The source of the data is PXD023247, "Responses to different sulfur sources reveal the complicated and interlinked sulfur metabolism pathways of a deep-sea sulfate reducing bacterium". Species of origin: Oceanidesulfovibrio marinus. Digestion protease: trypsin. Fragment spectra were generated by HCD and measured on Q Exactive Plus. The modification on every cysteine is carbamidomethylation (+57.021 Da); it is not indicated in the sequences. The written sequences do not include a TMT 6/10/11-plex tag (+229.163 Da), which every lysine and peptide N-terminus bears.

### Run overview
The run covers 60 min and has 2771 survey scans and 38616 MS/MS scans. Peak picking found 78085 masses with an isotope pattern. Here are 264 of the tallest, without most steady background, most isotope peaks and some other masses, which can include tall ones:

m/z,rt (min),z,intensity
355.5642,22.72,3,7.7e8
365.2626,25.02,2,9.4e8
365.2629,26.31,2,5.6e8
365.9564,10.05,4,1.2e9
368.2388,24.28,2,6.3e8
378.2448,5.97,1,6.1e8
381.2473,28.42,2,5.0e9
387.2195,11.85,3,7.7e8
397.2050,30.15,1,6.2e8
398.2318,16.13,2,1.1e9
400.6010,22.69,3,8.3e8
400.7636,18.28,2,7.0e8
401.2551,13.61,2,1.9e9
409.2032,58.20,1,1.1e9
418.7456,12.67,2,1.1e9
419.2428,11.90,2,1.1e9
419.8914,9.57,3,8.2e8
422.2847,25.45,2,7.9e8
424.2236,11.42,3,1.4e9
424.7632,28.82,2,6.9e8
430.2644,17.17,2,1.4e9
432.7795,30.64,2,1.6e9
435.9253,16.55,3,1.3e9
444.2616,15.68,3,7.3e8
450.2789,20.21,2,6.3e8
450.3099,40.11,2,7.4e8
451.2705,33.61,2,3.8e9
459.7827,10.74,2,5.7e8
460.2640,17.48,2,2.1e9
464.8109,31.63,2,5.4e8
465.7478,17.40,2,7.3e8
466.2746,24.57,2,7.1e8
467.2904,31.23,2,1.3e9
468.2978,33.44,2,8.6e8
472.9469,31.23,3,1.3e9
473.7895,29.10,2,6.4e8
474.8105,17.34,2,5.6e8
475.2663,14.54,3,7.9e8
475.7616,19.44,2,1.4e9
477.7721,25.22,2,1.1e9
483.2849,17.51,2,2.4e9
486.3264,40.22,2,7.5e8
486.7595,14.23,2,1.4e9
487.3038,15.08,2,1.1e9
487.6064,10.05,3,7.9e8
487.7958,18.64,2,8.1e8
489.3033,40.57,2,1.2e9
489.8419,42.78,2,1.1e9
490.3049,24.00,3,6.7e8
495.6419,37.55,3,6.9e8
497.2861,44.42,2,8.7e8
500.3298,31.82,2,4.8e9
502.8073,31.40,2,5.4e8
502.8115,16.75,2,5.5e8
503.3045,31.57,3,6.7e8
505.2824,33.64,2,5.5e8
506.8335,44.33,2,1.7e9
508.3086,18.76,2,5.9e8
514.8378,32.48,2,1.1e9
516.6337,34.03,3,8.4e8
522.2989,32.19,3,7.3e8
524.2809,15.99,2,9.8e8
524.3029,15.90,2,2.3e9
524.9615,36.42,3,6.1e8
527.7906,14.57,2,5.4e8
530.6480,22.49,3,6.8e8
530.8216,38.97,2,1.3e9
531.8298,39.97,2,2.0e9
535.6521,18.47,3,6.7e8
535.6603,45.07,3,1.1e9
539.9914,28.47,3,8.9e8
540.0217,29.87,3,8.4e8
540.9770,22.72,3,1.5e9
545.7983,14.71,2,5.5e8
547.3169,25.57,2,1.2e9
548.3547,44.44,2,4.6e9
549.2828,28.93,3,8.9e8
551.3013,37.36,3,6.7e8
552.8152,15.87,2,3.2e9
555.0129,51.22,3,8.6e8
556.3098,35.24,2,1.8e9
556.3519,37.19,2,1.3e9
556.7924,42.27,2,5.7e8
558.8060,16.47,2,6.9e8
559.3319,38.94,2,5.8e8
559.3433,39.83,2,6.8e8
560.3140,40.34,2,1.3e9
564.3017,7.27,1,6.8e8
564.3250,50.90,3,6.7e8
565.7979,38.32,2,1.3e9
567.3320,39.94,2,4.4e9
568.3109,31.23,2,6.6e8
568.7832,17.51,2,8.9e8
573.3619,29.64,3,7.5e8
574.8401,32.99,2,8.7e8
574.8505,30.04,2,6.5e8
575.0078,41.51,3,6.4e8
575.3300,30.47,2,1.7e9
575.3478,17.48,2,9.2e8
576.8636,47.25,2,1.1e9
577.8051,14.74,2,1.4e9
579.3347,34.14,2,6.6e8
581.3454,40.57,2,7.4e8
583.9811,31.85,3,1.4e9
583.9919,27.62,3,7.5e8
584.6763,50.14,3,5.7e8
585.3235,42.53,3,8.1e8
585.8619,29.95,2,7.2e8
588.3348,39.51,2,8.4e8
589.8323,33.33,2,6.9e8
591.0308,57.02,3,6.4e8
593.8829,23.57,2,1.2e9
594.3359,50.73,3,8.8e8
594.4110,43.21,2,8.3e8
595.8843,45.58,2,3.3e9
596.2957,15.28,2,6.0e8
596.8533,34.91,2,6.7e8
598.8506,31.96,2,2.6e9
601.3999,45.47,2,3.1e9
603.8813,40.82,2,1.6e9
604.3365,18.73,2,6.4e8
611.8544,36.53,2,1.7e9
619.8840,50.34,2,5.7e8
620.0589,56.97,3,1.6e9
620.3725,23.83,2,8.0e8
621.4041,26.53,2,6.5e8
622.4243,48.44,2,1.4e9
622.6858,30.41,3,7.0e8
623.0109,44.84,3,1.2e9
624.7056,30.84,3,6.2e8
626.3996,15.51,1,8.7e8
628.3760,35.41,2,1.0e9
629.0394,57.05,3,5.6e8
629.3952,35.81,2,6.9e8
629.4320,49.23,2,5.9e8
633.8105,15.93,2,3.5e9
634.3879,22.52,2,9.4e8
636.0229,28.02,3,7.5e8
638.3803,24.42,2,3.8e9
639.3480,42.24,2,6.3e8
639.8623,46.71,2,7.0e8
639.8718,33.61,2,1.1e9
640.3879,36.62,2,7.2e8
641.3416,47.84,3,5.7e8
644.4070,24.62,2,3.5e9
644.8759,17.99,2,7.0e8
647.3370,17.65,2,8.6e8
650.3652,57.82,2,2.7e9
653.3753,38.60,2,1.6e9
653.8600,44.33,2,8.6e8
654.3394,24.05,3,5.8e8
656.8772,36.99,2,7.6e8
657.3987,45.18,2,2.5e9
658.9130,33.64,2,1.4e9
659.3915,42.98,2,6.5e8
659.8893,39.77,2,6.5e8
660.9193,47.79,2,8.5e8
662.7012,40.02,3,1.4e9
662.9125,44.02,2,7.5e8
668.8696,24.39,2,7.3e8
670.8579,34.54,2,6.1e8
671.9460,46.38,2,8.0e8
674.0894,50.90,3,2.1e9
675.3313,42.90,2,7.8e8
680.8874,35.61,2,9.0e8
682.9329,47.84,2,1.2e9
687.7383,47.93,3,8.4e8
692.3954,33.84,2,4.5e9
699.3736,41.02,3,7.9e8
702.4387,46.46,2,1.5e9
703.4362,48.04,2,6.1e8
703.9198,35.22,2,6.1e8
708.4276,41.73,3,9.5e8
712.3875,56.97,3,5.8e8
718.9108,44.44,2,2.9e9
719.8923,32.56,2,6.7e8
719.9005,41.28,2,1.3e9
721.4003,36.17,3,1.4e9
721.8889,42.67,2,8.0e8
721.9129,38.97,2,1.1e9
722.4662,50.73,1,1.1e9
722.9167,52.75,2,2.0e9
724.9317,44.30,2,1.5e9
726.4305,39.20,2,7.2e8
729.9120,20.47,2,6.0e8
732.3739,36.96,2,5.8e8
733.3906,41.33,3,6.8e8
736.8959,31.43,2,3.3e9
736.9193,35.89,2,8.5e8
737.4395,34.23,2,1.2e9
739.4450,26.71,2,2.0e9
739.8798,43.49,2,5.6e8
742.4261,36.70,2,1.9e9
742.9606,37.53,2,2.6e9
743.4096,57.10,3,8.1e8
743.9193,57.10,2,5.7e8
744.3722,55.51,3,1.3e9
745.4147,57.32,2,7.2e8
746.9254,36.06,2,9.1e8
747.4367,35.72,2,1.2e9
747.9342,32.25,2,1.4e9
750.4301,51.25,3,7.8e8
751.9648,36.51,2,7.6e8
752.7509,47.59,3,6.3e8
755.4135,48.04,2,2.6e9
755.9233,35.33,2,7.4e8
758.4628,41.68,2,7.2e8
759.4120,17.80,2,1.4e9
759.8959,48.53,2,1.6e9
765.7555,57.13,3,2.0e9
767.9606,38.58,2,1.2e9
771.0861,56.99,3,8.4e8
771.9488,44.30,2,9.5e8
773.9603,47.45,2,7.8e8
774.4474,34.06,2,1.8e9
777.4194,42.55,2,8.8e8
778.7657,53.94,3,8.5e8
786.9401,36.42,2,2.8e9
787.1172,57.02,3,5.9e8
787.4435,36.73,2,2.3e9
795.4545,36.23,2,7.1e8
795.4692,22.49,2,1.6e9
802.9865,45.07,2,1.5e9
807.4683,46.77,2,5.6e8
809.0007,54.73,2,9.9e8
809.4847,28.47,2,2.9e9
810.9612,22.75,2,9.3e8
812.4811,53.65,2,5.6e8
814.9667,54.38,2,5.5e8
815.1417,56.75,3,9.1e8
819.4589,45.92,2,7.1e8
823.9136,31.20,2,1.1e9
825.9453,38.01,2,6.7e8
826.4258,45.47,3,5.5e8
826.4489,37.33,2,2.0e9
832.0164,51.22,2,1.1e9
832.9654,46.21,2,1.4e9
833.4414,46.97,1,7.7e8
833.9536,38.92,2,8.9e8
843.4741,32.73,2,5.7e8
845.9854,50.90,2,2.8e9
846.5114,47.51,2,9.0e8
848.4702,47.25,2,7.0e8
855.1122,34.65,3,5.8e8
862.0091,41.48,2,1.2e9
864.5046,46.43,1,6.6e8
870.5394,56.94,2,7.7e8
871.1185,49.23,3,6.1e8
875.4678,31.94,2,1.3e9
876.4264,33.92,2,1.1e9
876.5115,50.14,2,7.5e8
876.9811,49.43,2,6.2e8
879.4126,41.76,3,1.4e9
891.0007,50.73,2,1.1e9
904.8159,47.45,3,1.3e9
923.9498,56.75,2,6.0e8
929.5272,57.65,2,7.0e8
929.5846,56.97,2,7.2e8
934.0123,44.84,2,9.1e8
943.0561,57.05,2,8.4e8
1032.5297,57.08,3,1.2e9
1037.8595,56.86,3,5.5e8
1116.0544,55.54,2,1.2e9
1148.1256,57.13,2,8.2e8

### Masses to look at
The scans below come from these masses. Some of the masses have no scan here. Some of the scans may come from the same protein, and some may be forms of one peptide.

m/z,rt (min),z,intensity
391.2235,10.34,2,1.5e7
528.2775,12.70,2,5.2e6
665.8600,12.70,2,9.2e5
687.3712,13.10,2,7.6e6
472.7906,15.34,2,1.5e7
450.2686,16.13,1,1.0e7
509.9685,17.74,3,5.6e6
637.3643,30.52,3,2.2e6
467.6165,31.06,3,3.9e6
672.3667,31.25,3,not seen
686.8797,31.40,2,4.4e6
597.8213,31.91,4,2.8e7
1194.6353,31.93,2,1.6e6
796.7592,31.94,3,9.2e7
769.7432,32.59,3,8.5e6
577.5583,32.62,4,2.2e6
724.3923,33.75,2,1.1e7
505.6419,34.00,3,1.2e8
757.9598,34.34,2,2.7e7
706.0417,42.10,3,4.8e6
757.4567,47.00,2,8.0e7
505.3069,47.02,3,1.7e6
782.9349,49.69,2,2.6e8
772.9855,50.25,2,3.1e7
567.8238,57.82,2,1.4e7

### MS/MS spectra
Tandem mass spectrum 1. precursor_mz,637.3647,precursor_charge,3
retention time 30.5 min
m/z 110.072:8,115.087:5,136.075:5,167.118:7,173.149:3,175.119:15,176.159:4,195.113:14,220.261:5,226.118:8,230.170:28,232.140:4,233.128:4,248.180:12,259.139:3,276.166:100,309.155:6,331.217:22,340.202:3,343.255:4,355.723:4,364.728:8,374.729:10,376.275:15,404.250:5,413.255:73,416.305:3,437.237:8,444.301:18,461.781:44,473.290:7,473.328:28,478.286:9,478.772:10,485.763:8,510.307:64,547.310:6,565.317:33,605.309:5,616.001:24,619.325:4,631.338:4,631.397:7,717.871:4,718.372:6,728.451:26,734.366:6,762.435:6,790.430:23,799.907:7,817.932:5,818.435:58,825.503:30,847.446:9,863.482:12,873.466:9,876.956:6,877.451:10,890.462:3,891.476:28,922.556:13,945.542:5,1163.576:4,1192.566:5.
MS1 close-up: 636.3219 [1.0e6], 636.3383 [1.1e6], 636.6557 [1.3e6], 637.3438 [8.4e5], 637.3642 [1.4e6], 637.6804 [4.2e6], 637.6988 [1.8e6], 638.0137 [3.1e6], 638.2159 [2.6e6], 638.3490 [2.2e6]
Peak annotations: y1 376.275 | y2 473.328 | y4 631.397 | y5 728.451 | y5^2 364.728 | y6 825.503 | y6^2 413.255 | y7 922.556 | y7^2 461.781 | y8^2 510.307 | b1 331.217 | b2 478.286 | b3 565.317 | b5 790.430 | b6 891.476 | y5-18^2 355.723 | y6-18^2 404.250 | b3-18 547.310 | b6-18 873.466 | a5 762.435 | a6 863.482 | internal-PP-28 167.118 | internal-PP 195.113 | internal-PQ 226.118 | whole tag 230.170
Possible peptides: {"TFSPQTPPPPGTPK": "99%"}

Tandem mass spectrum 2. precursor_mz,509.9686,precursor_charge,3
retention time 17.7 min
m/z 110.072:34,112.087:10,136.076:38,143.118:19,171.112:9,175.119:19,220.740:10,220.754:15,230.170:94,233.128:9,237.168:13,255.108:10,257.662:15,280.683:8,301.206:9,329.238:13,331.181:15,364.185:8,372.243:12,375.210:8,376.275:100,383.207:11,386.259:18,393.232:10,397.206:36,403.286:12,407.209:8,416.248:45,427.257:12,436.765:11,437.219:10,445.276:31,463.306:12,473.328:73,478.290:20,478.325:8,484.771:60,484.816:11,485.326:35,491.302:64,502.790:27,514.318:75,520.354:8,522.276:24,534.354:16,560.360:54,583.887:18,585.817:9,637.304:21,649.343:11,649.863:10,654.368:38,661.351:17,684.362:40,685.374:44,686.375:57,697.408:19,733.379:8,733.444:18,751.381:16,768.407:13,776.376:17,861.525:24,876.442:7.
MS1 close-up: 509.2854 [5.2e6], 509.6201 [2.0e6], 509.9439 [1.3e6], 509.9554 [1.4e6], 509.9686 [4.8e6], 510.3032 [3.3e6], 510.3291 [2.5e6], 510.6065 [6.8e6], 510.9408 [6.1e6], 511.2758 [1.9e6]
Peak annotations: y1 376.275 | y2 463.306 | y3 560.360 | y3^2 280.683 | y5^2 416.248 | b1 301.206 | b2 372.243 | b3 485.326 | b5 697.408 | b6^2 427.257 | b7^2 484.771 | internal-AIPD 397.206 | immonium R-17 112.087 | whole tag 230.170
Possible peptides: {"AAIPDRDPSK": "99%"}

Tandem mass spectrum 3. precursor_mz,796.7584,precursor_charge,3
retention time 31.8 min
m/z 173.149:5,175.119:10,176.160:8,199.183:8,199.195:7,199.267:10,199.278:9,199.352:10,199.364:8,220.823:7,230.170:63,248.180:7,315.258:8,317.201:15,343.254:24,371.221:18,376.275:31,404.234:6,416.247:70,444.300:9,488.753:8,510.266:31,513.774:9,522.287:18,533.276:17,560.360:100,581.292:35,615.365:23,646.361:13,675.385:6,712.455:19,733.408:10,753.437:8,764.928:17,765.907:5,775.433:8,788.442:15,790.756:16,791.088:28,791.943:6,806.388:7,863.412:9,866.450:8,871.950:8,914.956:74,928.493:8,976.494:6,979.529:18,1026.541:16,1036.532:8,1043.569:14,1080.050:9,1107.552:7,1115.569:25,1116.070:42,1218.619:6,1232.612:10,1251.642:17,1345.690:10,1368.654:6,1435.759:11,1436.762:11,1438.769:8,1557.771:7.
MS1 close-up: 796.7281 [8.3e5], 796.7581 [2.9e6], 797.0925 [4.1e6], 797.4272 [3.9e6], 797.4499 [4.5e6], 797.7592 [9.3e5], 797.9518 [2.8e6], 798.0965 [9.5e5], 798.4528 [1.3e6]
Relative to scan 2, the neutral mass is about 860.37 Da heavier. Shared peaks include that scan's y1, y3 and y5^2. Shifted by that mass, divided by the ion's charge: that scan's b2 to 1232.612 (b10 here), b3 to 1345.690 (b11 here), b5 to 1557.771 (b13 here), b7^2 to 914.956 (b15^2 here).
Peak annotations: y1 376.275 | y3 560.360 | y4 675.385 | y5^2 416.247 | y7 1043.569 | y7^2 522.287 | y13^2 791.943 | y14^2 871.950 | y15^2 928.493 | y17^2 1036.532 | b1 317.201 | b2 404.234 | b3 533.276 | b4 646.361 | b5 806.388 | b6 863.412 | b7 976.494 | b10 1232.612 | b11 1345.690 | b13 1557.771 | b15^2 914.956 | y7-17 1026.541 | y7-17^2 513.774 | precursor-18^3 790.756 | precursor-17^3 791.088 | whole tag 230.170
Possible peptides: {"SSEICGLNAAIPDRDPSK": "99%"}

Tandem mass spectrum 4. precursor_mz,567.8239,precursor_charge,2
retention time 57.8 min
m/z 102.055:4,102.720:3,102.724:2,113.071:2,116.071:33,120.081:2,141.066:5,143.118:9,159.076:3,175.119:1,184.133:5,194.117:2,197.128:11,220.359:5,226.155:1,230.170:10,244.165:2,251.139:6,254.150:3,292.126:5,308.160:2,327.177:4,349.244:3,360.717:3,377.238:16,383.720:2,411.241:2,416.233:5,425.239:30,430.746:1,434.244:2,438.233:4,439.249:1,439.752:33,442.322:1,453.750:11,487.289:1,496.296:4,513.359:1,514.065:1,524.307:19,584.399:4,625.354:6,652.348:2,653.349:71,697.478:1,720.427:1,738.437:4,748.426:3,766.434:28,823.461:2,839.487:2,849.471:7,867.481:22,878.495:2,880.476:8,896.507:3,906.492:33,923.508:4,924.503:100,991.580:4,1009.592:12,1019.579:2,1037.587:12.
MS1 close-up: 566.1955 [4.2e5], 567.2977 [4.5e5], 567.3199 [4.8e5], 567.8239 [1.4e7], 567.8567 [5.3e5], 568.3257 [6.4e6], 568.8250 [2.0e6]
Peak annotations: y1 116.071 | b1 377.238 | b2 524.307 | b5 849.471 | b6 906.492 | b7 1019.579 | a1 349.244 | a6 878.495 | a7 991.580 | immonium F 120.081 | whole tag 230.170
Possible peptides: {"FFPLDGLP": "98%"}

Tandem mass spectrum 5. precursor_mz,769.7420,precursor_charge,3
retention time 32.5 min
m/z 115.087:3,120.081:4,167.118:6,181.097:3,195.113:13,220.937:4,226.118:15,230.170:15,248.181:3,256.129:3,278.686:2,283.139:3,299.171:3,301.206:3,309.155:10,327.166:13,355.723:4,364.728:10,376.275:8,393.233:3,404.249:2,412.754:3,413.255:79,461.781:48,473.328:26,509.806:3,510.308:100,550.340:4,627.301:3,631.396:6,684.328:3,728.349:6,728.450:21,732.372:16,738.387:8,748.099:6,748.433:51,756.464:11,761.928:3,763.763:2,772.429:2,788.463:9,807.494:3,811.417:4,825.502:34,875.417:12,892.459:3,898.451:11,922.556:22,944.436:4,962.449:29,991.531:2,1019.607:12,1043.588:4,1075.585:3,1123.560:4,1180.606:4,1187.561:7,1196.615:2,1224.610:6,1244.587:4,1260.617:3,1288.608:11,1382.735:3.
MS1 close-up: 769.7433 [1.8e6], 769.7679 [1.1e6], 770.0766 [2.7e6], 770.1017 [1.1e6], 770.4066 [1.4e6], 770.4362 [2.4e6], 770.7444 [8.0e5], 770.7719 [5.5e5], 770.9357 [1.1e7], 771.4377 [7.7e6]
Against scan 1, this peptide measures about 397.13 Da heavier. Recurring here: scan 1's y4, y5, y5^2, y6, y6^2, y7, y7^2 and y8^2. Shifted by that mass: scan 1's b1 to 728.349 (b4 here), b2 to 875.417 (b5 here), b3 to 962.449 (b6 here), b5 to 1187.561 (b8 here), b6 to 1288.608 (b9 here).
Peak annotations: y1 376.275 | y2 473.328 | y4 631.396 | y5 728.450 | y5^2 364.728 | y6 825.502 | y6^2 413.255 | y7 922.556 | y7^2 461.781 | y8 1019.607 | y8^2 510.308 | b1 393.233 | b3 627.301 | b4 728.349 | b5 875.417 | b6 962.449 | b8 1187.561 | b9 1288.608 | y3-18^2 278.686 | y5-18^2 355.723 | y6-18 807.494 | y6-18^2 404.249 | b5-64 811.417 | b6-64 898.451 | b6-18 944.436 | b8-64 1123.560 | b9-64 1224.610 | a9 1260.617 | internal-PP-28 167.118 | internal-PP 195.113 | internal-PQ 226.118 | internal-PGT 256.129 | internal-PQT-18 309.155 | internal-PQT 327.166 | immonium F 120.081 | whole tag 230.170
Possible peptides: {"YSM[+15.9949]TFSPQTPPPPGTPK": "99%"}

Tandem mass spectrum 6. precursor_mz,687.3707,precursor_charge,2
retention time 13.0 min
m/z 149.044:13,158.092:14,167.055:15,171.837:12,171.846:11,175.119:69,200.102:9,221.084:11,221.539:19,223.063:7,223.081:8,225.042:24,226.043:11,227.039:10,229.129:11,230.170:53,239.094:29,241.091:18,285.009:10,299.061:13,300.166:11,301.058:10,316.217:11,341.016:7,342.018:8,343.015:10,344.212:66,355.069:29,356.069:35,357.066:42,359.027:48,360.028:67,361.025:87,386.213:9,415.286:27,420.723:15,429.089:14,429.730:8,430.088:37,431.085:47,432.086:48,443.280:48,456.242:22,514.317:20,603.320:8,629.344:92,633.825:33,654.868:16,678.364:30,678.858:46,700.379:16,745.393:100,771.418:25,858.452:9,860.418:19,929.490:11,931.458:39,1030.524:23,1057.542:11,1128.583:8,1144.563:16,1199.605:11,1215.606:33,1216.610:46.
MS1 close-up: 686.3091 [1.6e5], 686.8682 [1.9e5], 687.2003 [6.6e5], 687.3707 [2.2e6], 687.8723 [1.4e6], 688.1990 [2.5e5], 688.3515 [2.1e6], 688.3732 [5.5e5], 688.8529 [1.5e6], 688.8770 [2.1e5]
Peak annotations: y1 175.119 | y6 603.320 | y8 745.393 | y9 860.418 | y10 931.458 | y11 1030.524 | b1 344.212 | b2 443.280 | b3 514.317 | b4 629.344 | b5 700.379 | b6 771.418 | b7 858.452 | b8 929.490 | b9 1057.542 | b10 1128.583 | y1-17 158.092 | y2-17 229.129 | y3-17 300.166 | a1 316.217 | a2 415.286 | precursor-18^2 678.364 | precursor-17^2 678.858 | internal-AQ 200.102 | whole tag 230.170
Possible peptides: {"NVAN[+0.9840]AASAQAAR": "99%"}

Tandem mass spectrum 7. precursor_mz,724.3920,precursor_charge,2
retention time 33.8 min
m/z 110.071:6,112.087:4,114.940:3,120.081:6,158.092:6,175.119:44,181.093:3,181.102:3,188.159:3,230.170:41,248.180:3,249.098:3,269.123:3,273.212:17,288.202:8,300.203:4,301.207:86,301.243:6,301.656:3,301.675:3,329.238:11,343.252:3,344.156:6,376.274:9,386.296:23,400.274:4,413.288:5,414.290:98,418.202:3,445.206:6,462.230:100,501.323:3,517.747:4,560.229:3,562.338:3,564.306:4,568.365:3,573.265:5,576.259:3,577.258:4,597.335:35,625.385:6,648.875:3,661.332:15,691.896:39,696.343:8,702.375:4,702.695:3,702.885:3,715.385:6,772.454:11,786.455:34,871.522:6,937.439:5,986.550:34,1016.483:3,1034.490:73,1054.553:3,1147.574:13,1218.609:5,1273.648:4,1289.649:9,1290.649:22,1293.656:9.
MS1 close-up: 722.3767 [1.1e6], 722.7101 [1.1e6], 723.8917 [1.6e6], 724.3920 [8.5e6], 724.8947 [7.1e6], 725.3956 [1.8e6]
Peak annotations: y1 175.119 | y4 462.230 | y5 577.258 | y9 937.439 | y10 1034.490 | y10^2 517.747 | y11 1147.574 | b1 301.207 | b2 414.290 | b4 568.365 | b5 625.385 | b6 772.454 | b7 871.522 | b8 986.550 | y1-17 158.092 | y3-17 344.156 | y4-17 445.206 | y5-17 560.229 | y10-18 1016.483 | a1 273.212 | a2 386.296 | precursor-18^2 715.385 | internal-PGGFVD 573.265 | immonium R-17 112.087 | immonium F 120.081 | whole tag 230.170
Possible peptides: {"ALPGGFVDTGER": "99%"}

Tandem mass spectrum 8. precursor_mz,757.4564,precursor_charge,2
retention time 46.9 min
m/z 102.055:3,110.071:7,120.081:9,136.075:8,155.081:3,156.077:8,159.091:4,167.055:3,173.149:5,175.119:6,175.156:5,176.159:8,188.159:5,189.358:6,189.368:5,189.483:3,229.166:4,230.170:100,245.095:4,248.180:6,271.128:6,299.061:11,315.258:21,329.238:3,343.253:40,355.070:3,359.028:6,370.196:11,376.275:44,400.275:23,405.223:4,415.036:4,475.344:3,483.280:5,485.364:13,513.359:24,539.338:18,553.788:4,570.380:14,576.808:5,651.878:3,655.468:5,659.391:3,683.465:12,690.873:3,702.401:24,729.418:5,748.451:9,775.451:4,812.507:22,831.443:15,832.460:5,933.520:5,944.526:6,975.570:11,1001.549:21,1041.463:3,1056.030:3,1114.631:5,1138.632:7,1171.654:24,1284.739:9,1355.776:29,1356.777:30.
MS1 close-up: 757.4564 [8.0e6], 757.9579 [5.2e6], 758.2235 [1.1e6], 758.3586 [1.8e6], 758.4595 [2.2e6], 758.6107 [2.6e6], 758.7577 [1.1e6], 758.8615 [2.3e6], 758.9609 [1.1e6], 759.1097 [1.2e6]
Peak annotations: y1 376.275 | y2 539.338 | y3 702.401 | y4 831.443 | y5 944.526 | y6 1001.549 | y7 1114.631 | y8 1171.654 | b1 343.253 | b2 400.275 | b3 513.359 | b4 570.380 | b5 683.465 | b6 812.507 | b7 975.570 | b8 1138.632 | a1 315.258 | a3 485.364 | a5 655.468 | precursor-18^2 748.451 | immonium E 102.055 | immonium Y 136.075 | whole tag 230.170
Possible peptides: {"LGLGLEYYK": "99%"}

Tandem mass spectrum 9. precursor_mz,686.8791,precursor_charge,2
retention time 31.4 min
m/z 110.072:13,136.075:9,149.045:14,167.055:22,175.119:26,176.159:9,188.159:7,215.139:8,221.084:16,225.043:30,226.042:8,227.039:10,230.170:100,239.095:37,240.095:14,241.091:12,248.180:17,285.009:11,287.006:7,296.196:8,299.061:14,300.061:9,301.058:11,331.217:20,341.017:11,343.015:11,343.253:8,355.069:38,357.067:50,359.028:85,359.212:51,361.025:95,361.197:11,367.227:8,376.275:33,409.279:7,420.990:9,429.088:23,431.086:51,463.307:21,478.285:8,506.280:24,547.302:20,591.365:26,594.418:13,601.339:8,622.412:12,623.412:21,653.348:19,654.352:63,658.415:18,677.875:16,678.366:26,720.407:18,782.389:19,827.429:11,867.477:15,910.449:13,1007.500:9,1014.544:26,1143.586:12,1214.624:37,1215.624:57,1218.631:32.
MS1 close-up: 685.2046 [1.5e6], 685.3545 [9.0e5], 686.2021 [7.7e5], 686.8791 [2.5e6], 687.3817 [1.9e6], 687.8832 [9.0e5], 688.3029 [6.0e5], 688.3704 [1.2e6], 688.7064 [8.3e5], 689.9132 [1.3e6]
Peak annotations: y1 376.275 | y2 463.307 | y3 591.365 | y4 720.407 | y5 867.477 | y6 1014.544 | b1 359.212 | b2 506.280 | b3 653.348 | b4 782.389 | b5 910.449 | a1 331.217 | a2 478.285 | precursor-18^2 677.875 | precursor-17^2 678.366 | whole tag 230.170
Possible peptides: {"EFFEQSK": "99%"}

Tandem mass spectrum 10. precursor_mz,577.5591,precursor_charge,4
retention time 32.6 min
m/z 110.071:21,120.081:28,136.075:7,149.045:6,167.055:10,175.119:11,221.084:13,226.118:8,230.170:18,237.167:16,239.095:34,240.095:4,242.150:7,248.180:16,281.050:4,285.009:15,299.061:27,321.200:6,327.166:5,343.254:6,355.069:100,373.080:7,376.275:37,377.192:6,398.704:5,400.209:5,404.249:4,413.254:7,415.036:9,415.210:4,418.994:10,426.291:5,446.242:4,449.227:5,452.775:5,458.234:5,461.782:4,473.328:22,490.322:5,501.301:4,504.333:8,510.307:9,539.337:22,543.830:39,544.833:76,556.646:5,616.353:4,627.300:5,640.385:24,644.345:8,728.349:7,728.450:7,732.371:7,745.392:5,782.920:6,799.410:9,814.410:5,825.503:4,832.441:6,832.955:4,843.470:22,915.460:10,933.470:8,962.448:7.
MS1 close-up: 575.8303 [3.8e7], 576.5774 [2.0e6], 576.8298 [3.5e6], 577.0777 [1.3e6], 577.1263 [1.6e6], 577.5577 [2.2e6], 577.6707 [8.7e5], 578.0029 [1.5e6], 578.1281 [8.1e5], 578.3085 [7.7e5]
Same neutral mass as scan 5, in a different charge state and at about the same time. Shared peaks include scan 5's b6, y1, y2, y5, y6, y6^2, y7^2 and y8^2.
Peak annotations: y1 376.275 | y2 473.328 | y2^2 237.167 | y5 728.450 | y6 825.503 | y6^2 413.254 | y7^2 461.782 | y8^2 510.307 | b3 627.300 | b4 728.349 | b6 962.448 | y6-18^2 404.249 | y7-18^2 452.775 | y8-18^2 501.301 | y10-17^2 616.353 | y14-17^2 832.441 | internal-PQT 327.166 | internal-PPPPG 446.242 | immonium F 120.081 | immonium Y 136.075 | whole tag 230.170
Possible peptides: {"YSM[+15.9949]TFSPQTPPPPGTPK": "99%"}

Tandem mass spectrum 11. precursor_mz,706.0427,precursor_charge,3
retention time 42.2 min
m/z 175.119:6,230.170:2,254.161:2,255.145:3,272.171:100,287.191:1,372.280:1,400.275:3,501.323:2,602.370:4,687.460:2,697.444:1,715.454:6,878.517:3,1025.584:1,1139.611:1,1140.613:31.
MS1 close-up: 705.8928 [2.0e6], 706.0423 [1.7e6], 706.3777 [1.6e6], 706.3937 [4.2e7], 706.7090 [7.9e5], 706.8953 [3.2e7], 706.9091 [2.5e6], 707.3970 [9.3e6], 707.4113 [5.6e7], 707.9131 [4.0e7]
Peak annotations: y1 175.119 | a3 501.323 | whole tag 230.170
Possible peptides: {"LEGDGLVFVHAGGTVMER": "60%"}

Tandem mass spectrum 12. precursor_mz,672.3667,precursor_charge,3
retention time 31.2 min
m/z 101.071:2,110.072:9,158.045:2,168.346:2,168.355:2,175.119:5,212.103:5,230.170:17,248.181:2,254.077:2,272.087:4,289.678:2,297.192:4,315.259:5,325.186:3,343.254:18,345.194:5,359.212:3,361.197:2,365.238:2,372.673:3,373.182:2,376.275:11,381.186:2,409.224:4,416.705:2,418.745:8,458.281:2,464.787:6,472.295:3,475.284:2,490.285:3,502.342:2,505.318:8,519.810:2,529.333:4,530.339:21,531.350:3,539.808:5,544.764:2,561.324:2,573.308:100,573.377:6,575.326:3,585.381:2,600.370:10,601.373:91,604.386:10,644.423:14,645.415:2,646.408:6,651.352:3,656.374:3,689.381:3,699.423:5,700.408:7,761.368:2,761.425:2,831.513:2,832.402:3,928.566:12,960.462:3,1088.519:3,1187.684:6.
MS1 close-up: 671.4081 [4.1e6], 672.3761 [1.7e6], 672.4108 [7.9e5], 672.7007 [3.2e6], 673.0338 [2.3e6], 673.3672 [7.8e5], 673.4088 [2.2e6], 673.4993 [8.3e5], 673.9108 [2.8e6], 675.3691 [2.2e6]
Peak annotations: none made
Possible peptides: unknown

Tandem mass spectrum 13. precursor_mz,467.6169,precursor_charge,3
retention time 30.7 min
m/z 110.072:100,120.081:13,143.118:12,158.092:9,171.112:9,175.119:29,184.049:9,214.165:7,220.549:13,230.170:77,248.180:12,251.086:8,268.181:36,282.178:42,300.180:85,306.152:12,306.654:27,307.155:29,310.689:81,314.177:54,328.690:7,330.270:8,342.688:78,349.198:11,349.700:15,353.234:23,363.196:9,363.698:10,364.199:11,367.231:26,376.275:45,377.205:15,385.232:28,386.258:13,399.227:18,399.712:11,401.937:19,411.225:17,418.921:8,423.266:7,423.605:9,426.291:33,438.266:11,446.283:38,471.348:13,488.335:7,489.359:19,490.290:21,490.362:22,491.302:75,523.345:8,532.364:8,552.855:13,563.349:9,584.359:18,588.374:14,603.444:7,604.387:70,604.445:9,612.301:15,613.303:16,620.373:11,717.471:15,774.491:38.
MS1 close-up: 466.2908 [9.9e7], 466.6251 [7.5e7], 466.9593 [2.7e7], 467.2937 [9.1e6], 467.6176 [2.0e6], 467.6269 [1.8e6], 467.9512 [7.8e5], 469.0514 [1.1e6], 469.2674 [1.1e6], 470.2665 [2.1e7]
Peak annotations: y2 491.302 | y3 604.387 | y4 717.471 | y5 774.491 | b1 377.205 | b2 490.290 | b3^2 314.177 | b4^2 342.688 | b5^2 399.227 | b2-64 426.291 | b3-64 563.349 | b4-64 620.373 | precursor-64^3 446.283 | immonium H 110.072 | whole tag 230.170
Possible peptides: {"M[+15.9949]LHGLLKD": "99%"}

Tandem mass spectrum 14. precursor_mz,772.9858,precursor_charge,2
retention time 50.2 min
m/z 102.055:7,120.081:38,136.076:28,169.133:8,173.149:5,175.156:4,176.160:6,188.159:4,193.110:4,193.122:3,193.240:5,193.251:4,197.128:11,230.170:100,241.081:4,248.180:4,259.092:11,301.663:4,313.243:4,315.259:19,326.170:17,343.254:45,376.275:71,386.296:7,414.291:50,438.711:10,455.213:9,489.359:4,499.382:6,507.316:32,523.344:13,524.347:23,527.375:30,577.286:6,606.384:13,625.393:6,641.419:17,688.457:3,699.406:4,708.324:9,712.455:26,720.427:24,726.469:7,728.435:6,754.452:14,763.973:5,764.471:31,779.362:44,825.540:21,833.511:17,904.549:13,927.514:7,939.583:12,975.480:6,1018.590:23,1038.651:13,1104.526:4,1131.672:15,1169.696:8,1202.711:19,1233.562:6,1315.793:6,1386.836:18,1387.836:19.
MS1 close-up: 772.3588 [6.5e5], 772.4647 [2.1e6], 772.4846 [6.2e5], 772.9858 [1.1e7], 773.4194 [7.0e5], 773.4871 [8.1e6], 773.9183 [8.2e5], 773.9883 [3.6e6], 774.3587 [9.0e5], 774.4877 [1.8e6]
Peak annotations: y1 376.275 | y2 507.316 | y3 606.384 | y4 720.427 | y5 833.511 | y6 904.549 | y7 1018.590 | y8 1131.672 | y9 1202.711 | b1 343.254 | b2 414.291 | b3 527.375 | b4 641.419 | b5 712.455 | b6 825.540 | b7 939.583 | b8 1038.651 | b9 1169.696 | a1 315.259 | a2 386.296 | a3 499.382 | precursor-18^2 763.973 | precursor-17^2 764.471 | whole tag 230.170
Possible peptides: {"LAINALNVMK": "99%"}

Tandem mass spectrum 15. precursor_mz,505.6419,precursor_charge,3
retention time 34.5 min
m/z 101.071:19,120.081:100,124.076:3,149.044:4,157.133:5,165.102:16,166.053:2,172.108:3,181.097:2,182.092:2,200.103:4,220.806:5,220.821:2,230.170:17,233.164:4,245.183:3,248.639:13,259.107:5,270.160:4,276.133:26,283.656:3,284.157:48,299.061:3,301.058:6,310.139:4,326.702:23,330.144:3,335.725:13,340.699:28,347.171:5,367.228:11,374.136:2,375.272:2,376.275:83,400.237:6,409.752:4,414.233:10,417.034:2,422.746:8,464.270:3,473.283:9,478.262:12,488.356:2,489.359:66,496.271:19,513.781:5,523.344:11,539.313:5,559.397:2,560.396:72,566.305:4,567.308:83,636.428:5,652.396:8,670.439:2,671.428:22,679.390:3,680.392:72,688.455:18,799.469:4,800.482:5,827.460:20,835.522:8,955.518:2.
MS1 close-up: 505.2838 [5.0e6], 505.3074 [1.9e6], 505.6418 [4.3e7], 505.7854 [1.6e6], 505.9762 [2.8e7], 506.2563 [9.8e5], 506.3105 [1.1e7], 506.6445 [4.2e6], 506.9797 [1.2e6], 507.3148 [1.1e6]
Peak annotations: y1 376.275 | y2 489.359 | y2^2 245.183 | y3 560.396 | y4 688.455 | y5 835.522 | b1 367.228 | b2 496.271 | b2^2 248.639 | b3 567.308 | b3^2 284.157 | b4 680.392 | b4^2 340.699 | b5 827.460 | b5^2 414.233 | b6 955.518 | b6^2 478.262 | b7^2 513.781 | y4-18 670.439 | y4-17 671.428 | y5-17^2 409.752 | a3 539.313 | a4 652.396 | a5 799.469 | internal-QA-28 172.108 | internal-QA 200.103 | internal-FQ 276.133 | internal-FQA 347.171 | immonium Q 101.071 | immonium F 120.081 | whole tag 230.170
Possible peptides: {"HEAIFQALK": "99%"}

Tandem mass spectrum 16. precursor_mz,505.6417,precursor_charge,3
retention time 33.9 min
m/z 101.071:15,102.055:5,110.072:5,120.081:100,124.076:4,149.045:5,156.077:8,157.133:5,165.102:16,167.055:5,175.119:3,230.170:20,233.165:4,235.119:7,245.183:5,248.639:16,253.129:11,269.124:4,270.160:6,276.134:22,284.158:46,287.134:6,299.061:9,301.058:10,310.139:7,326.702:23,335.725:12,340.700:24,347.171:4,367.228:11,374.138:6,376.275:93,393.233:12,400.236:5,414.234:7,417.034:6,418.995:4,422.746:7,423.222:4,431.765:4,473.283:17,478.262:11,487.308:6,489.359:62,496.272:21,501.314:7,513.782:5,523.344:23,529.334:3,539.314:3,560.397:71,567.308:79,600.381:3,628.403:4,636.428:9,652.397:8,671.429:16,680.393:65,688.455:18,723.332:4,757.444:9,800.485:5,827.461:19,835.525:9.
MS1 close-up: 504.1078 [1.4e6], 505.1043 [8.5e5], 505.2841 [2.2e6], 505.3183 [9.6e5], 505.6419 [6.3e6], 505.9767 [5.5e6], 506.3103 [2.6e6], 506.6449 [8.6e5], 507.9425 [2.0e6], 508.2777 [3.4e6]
The same precursor as scan 15. The peaks in common include scan 15's b6^2, b7^2, y1, y2, y2^2, y3, y4 and y5.
Peak annotations: y1 376.275 | y2 489.359 | y2^2 245.183 | y3 560.397 | y4 688.455 | y5 835.525 | b1 367.228 | b2 496.272 | b2^2 248.639 | b3 567.308 | b3^2 284.158 | b4 680.393 | b4^2 340.700 | b5 827.461 | b5^2 414.234 | b6^2 478.262 | b7^2 513.782 | y4-17 671.429 | a3 539.314 | a4 652.397 | internal-FQ 276.134 | internal-FQA 347.171 | immonium Q 101.071 | immonium E 102.055 | immonium H 110.072 | immonium F 120.081 | whole tag 230.170
Possible peptides: {"HEAIFQALK": "99%"}

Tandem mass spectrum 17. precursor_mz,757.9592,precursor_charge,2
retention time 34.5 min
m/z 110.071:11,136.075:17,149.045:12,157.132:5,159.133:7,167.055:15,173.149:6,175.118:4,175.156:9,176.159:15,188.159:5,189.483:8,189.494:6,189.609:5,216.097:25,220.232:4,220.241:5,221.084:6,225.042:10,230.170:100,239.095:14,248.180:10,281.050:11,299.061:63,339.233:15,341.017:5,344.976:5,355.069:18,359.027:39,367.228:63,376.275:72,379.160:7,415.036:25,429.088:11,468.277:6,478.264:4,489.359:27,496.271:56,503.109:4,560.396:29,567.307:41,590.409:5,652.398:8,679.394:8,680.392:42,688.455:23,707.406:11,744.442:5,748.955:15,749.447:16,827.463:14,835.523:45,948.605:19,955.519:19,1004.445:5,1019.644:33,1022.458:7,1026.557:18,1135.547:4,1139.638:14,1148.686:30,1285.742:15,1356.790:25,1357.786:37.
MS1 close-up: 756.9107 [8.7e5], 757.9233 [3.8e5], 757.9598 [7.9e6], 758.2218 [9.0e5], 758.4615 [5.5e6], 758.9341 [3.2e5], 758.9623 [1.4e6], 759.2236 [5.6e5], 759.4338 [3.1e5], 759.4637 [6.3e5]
Same neutral mass as scan 15, at another charge and at about the same time. The peaks in common include scan 15's b5, b6, b6^2, y1, y2, y3, y4 and y5.
Peak annotations: y1 376.275 | y2 489.359 | y3 560.396 | y4 688.455 | y5 835.523 | y6 948.605 | y7 1019.644 | y8 1148.686 | b1 367.228 | b2 496.271 | b3 567.307 | b4 680.392 | b5 827.463 | b6 955.519 | b6^2 478.264 | b7 1026.557 | b8 1139.638 | a1 339.233 | a2 468.277 | a4 652.398 | precursor-18^2 748.955 | precursor-17^2 749.447 | immonium H 110.071 | whole tag 230.170
Possible peptides: {"HEAIFQALK": "99%"}

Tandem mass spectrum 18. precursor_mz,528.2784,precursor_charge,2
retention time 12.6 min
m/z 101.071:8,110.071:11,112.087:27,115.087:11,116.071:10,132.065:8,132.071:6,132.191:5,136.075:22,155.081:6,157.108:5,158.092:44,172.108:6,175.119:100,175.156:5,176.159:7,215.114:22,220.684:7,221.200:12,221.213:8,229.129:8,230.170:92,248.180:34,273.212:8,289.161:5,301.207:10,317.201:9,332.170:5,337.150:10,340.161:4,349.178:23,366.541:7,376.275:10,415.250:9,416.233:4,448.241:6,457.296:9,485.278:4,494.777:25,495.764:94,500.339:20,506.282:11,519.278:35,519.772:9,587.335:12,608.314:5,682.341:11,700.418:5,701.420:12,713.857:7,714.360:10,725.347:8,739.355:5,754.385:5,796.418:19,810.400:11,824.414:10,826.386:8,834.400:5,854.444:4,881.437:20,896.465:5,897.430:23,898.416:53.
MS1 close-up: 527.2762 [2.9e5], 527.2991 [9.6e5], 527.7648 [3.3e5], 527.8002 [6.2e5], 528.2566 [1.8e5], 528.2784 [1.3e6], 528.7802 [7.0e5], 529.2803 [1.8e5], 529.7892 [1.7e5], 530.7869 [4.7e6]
Peak annotations: y1 175.119 | y5 608.314 | y6 739.355 | b1 317.201 | b2 448.241 | b3 519.278 | b4 682.341 | b5 810.400 | b6 881.437 | y1-18 157.108 | y1-17 158.092 | y2-17 229.129 | immonium Q 101.071 | immonium R-17 112.087 | immonium Y 136.075 | whole tag 230.170
Possible peptides: {"SMAYQAR": "99%"}

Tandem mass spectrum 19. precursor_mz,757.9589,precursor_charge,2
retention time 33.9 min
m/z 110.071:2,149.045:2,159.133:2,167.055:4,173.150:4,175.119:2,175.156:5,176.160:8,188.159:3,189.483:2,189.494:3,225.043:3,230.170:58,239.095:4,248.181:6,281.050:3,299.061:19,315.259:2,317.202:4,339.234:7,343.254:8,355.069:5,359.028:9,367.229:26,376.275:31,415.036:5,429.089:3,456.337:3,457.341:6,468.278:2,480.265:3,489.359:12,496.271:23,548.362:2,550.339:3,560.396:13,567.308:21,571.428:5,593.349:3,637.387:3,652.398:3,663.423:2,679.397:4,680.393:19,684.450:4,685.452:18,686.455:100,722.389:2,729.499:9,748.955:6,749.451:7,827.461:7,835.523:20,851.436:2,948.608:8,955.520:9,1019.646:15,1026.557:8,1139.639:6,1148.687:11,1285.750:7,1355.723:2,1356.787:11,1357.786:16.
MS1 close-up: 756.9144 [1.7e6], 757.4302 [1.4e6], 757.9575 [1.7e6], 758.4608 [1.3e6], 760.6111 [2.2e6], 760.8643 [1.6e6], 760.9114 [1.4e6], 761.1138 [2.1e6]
The same neutral mass as scan 16, at another charge and at about the same time. Recurring here: that scan's b2, b3, b4, b5, y1, y2, y3 and y5.
Peak annotations: y1 376.275 | y2 489.359 | y3 560.396 | y5 835.523 | y6 948.608 | y7 1019.646 | y8 1148.687 | b1 367.229 | b2 496.271 | b3 567.308 | b4 680.393 | b5 827.461 | b6 955.520 | b7 1026.557 | b8 1139.639 | a1 339.234 | a2 468.278 | a4 652.398 | precursor-18^2 748.955 | precursor-17^2 749.451 | immonium H 110.071 | whole tag 230.170
Possible peptides: {"HEAIFQALK": "99%"}

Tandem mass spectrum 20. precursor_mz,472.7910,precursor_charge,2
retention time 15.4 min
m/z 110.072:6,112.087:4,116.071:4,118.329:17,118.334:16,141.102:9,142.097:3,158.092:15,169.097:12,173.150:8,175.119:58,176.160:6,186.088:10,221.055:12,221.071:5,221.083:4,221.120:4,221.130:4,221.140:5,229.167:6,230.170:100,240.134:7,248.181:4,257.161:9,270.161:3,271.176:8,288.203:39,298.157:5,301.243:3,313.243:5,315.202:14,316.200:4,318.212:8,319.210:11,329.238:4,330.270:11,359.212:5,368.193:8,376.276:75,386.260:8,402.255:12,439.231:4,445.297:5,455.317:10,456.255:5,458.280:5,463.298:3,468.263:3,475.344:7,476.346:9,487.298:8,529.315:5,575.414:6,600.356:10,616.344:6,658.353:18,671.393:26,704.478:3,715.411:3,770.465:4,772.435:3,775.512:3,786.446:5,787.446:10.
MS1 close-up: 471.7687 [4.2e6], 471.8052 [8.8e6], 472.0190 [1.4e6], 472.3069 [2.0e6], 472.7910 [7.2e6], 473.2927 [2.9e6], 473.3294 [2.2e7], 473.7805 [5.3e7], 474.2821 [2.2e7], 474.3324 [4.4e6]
Peak annotations: y1 175.119 | y5 487.298 | y6 616.344 | b1 329.238 | b2 458.280 | b3 529.315 | b4 600.356 | b5 671.393 | b6 770.465 | y1-17 158.092 | y2-17 257.161 | a1 301.243 | immonium R-17 112.087 | whole tag 230.170
Possible peptides: {"VEAAAVR": "98%"}

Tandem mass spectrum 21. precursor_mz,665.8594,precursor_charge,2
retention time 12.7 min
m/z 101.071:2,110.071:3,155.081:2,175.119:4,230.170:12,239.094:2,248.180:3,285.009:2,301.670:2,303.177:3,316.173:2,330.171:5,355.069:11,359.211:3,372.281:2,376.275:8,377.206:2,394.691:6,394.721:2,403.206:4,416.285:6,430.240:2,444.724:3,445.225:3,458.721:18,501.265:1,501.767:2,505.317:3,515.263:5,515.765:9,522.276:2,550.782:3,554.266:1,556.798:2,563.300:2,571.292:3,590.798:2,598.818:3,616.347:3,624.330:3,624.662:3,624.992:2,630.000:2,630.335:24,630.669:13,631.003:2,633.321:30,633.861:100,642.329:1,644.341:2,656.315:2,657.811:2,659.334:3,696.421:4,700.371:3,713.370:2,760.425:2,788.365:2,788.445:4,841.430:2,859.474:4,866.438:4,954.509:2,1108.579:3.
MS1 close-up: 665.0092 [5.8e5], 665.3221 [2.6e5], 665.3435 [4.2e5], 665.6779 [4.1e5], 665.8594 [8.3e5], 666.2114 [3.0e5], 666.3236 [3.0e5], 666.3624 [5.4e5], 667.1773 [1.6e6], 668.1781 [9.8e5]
Peak annotations: y1 175.119 | y6 571.292 | y7 642.329 | y8 713.370 | y9 841.430 | y10 954.509 | b1 377.206 | b5 760.425 | y6-17 554.266 | b5-64 696.421 | precursor-64^2 633.861 | immonium Q 101.071 | whole tag 230.170
Possible peptides: {"M[+15.9949]LQAAPQGGGR": "90%"}

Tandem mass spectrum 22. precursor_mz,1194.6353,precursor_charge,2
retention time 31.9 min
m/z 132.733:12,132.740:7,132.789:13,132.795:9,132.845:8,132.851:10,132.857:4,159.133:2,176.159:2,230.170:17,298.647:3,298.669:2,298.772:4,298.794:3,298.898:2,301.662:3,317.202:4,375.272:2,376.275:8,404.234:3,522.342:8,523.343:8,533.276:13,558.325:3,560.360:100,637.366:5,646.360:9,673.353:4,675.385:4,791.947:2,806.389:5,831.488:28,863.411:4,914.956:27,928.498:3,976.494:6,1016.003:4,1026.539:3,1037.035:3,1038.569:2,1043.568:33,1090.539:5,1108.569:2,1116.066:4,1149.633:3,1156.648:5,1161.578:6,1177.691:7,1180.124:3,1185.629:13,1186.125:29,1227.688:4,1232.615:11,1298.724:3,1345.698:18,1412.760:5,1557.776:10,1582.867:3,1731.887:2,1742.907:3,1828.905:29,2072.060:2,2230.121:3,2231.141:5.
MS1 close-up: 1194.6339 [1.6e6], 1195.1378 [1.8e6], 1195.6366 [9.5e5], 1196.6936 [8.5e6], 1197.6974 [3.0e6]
The same neutral mass as scan 3, at another charge and at about the same time. Recurring here: that scan's b13, b15^2, y1, y3, y4, y7, y13^2 and y15^2.
Peak annotations: y1 376.275 | y3 560.360 | y4 675.385 | y5 831.488 | y7 1043.568 | y8 1156.648 | y9 1227.688 | y10 1298.724 | y11 1412.760 | y13 1582.867 | y13^2 791.947 | y14 1742.907 | y15^2 928.498 | y17 2072.060 | b1 317.202 | b2 404.234 | b3 533.276 | b4 646.360 | b5 806.389 | b6 863.411 | b7 976.494 | b8 1090.539 | b9 1161.578 | b10 1232.615 | b11 1345.698 | b13 1557.776 | b15 1828.905 | b15^2 914.956 | y7-17 1026.539 | precursor-18^2 1185.629 | precursor-17^2 1186.125 | whole tag 230.170
Possible peptides: {"SSEICGLNAAIPDRDPSK": "99%"}

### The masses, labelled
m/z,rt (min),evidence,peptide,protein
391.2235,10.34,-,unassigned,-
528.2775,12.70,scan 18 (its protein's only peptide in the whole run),SMAYQAR,histidine kinase (A0ABX6NMK0) (rests on one peptide)
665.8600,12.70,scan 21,M[+15.9949]LQAAPQGGGR,TIGR00266 family protein (A0A6P1ZA53)
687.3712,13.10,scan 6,NVAN[+0.9840]AASAQAAR,Rubrerythrin (A0ABX6NIU7)
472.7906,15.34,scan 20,VEAAAVR,NUDIX hydrolase (A0ABX6NBT5)
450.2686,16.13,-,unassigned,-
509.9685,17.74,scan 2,AAIPDRDPSK,Glutamate synthase (A0A6P1ZLE9)
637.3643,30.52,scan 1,TFSPQTPPPPGTPK,Glutamate synthase (A0A6P1ZLE9)
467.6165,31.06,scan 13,M[+15.9949]LHGLLKD,Rubrerythrin (A0ABX6NIU7)
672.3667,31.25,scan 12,unassigned,-
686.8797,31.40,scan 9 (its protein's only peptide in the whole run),EFFEQSK,secE (rests on one peptide)
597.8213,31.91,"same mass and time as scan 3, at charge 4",SSEICGLNAAIPDRDPSK,Glutamate synthase (A0A6P1ZLE9)
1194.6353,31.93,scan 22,SSEICGLNAAIPDRDPSK,Glutamate synthase (A0A6P1ZLE9)
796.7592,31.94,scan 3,SSEICGLNAAIPDRDPSK,Glutamate synthase (A0A6P1ZLE9)
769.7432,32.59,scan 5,YSM[+15.9949]TFSPQTPPPPGTPK,Glutamate synthase (A0A6P1ZLE9)
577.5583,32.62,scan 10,YSM[+15.9949]TFSPQTPPPPGTPK,Glutamate synthase (A0A6P1ZLE9)
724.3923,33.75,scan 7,ALPGGFVDTGER,NUDIX hydrolase (A0ABX6NBT5)
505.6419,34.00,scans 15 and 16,HEAIFQALK,Rubrerythrin (A0ABX6NIU7)
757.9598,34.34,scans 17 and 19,HEAIFQALK,Rubrerythrin (A0ABX6NIU7)
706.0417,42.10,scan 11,LEGDGLVFVHAGGTVMER (uncertain),"TIGR00266 family protein (A0A6P1ZA53), if the peptide is right"
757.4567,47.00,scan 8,LGLGLEYYK,Glutamate synthase (A0A6P1ZLE9)
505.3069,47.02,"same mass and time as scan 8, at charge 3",LGLGLEYYK,Glutamate synthase (A0A6P1ZLE9)
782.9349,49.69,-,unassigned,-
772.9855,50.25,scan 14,LAINALNVMK,Glutamate synthase (A0A6P1ZLE9)
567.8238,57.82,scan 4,FFPLDGLP,NUDIX hydrolase (A0ABX6NBT5)

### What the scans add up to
- Scans 1, 2, 3, 5, 8, 10, 14 and 22: 6 peptides of Glutamate synthase (DQK91_01375, A0A6P1ZLE9). These scans cover residues 17-26, 79-95, 248-256 and 327-344 of its 376 residues.
- Scans 4, 7 and 20: 3 peptides of NUDIX hydrolase (E8L03_00775, A0ABX6NBT5). These scans cover residues 50-68 and 124-131 of its 154 residues.
- Scans 6, 13, 15, 16, 17 and 19: 3 peptides of Rubrerythrin (E8L03_07160, A0ABX6NIU7). These scans cover residues 26-37, 50-58 and 150-157 of its 157 residues.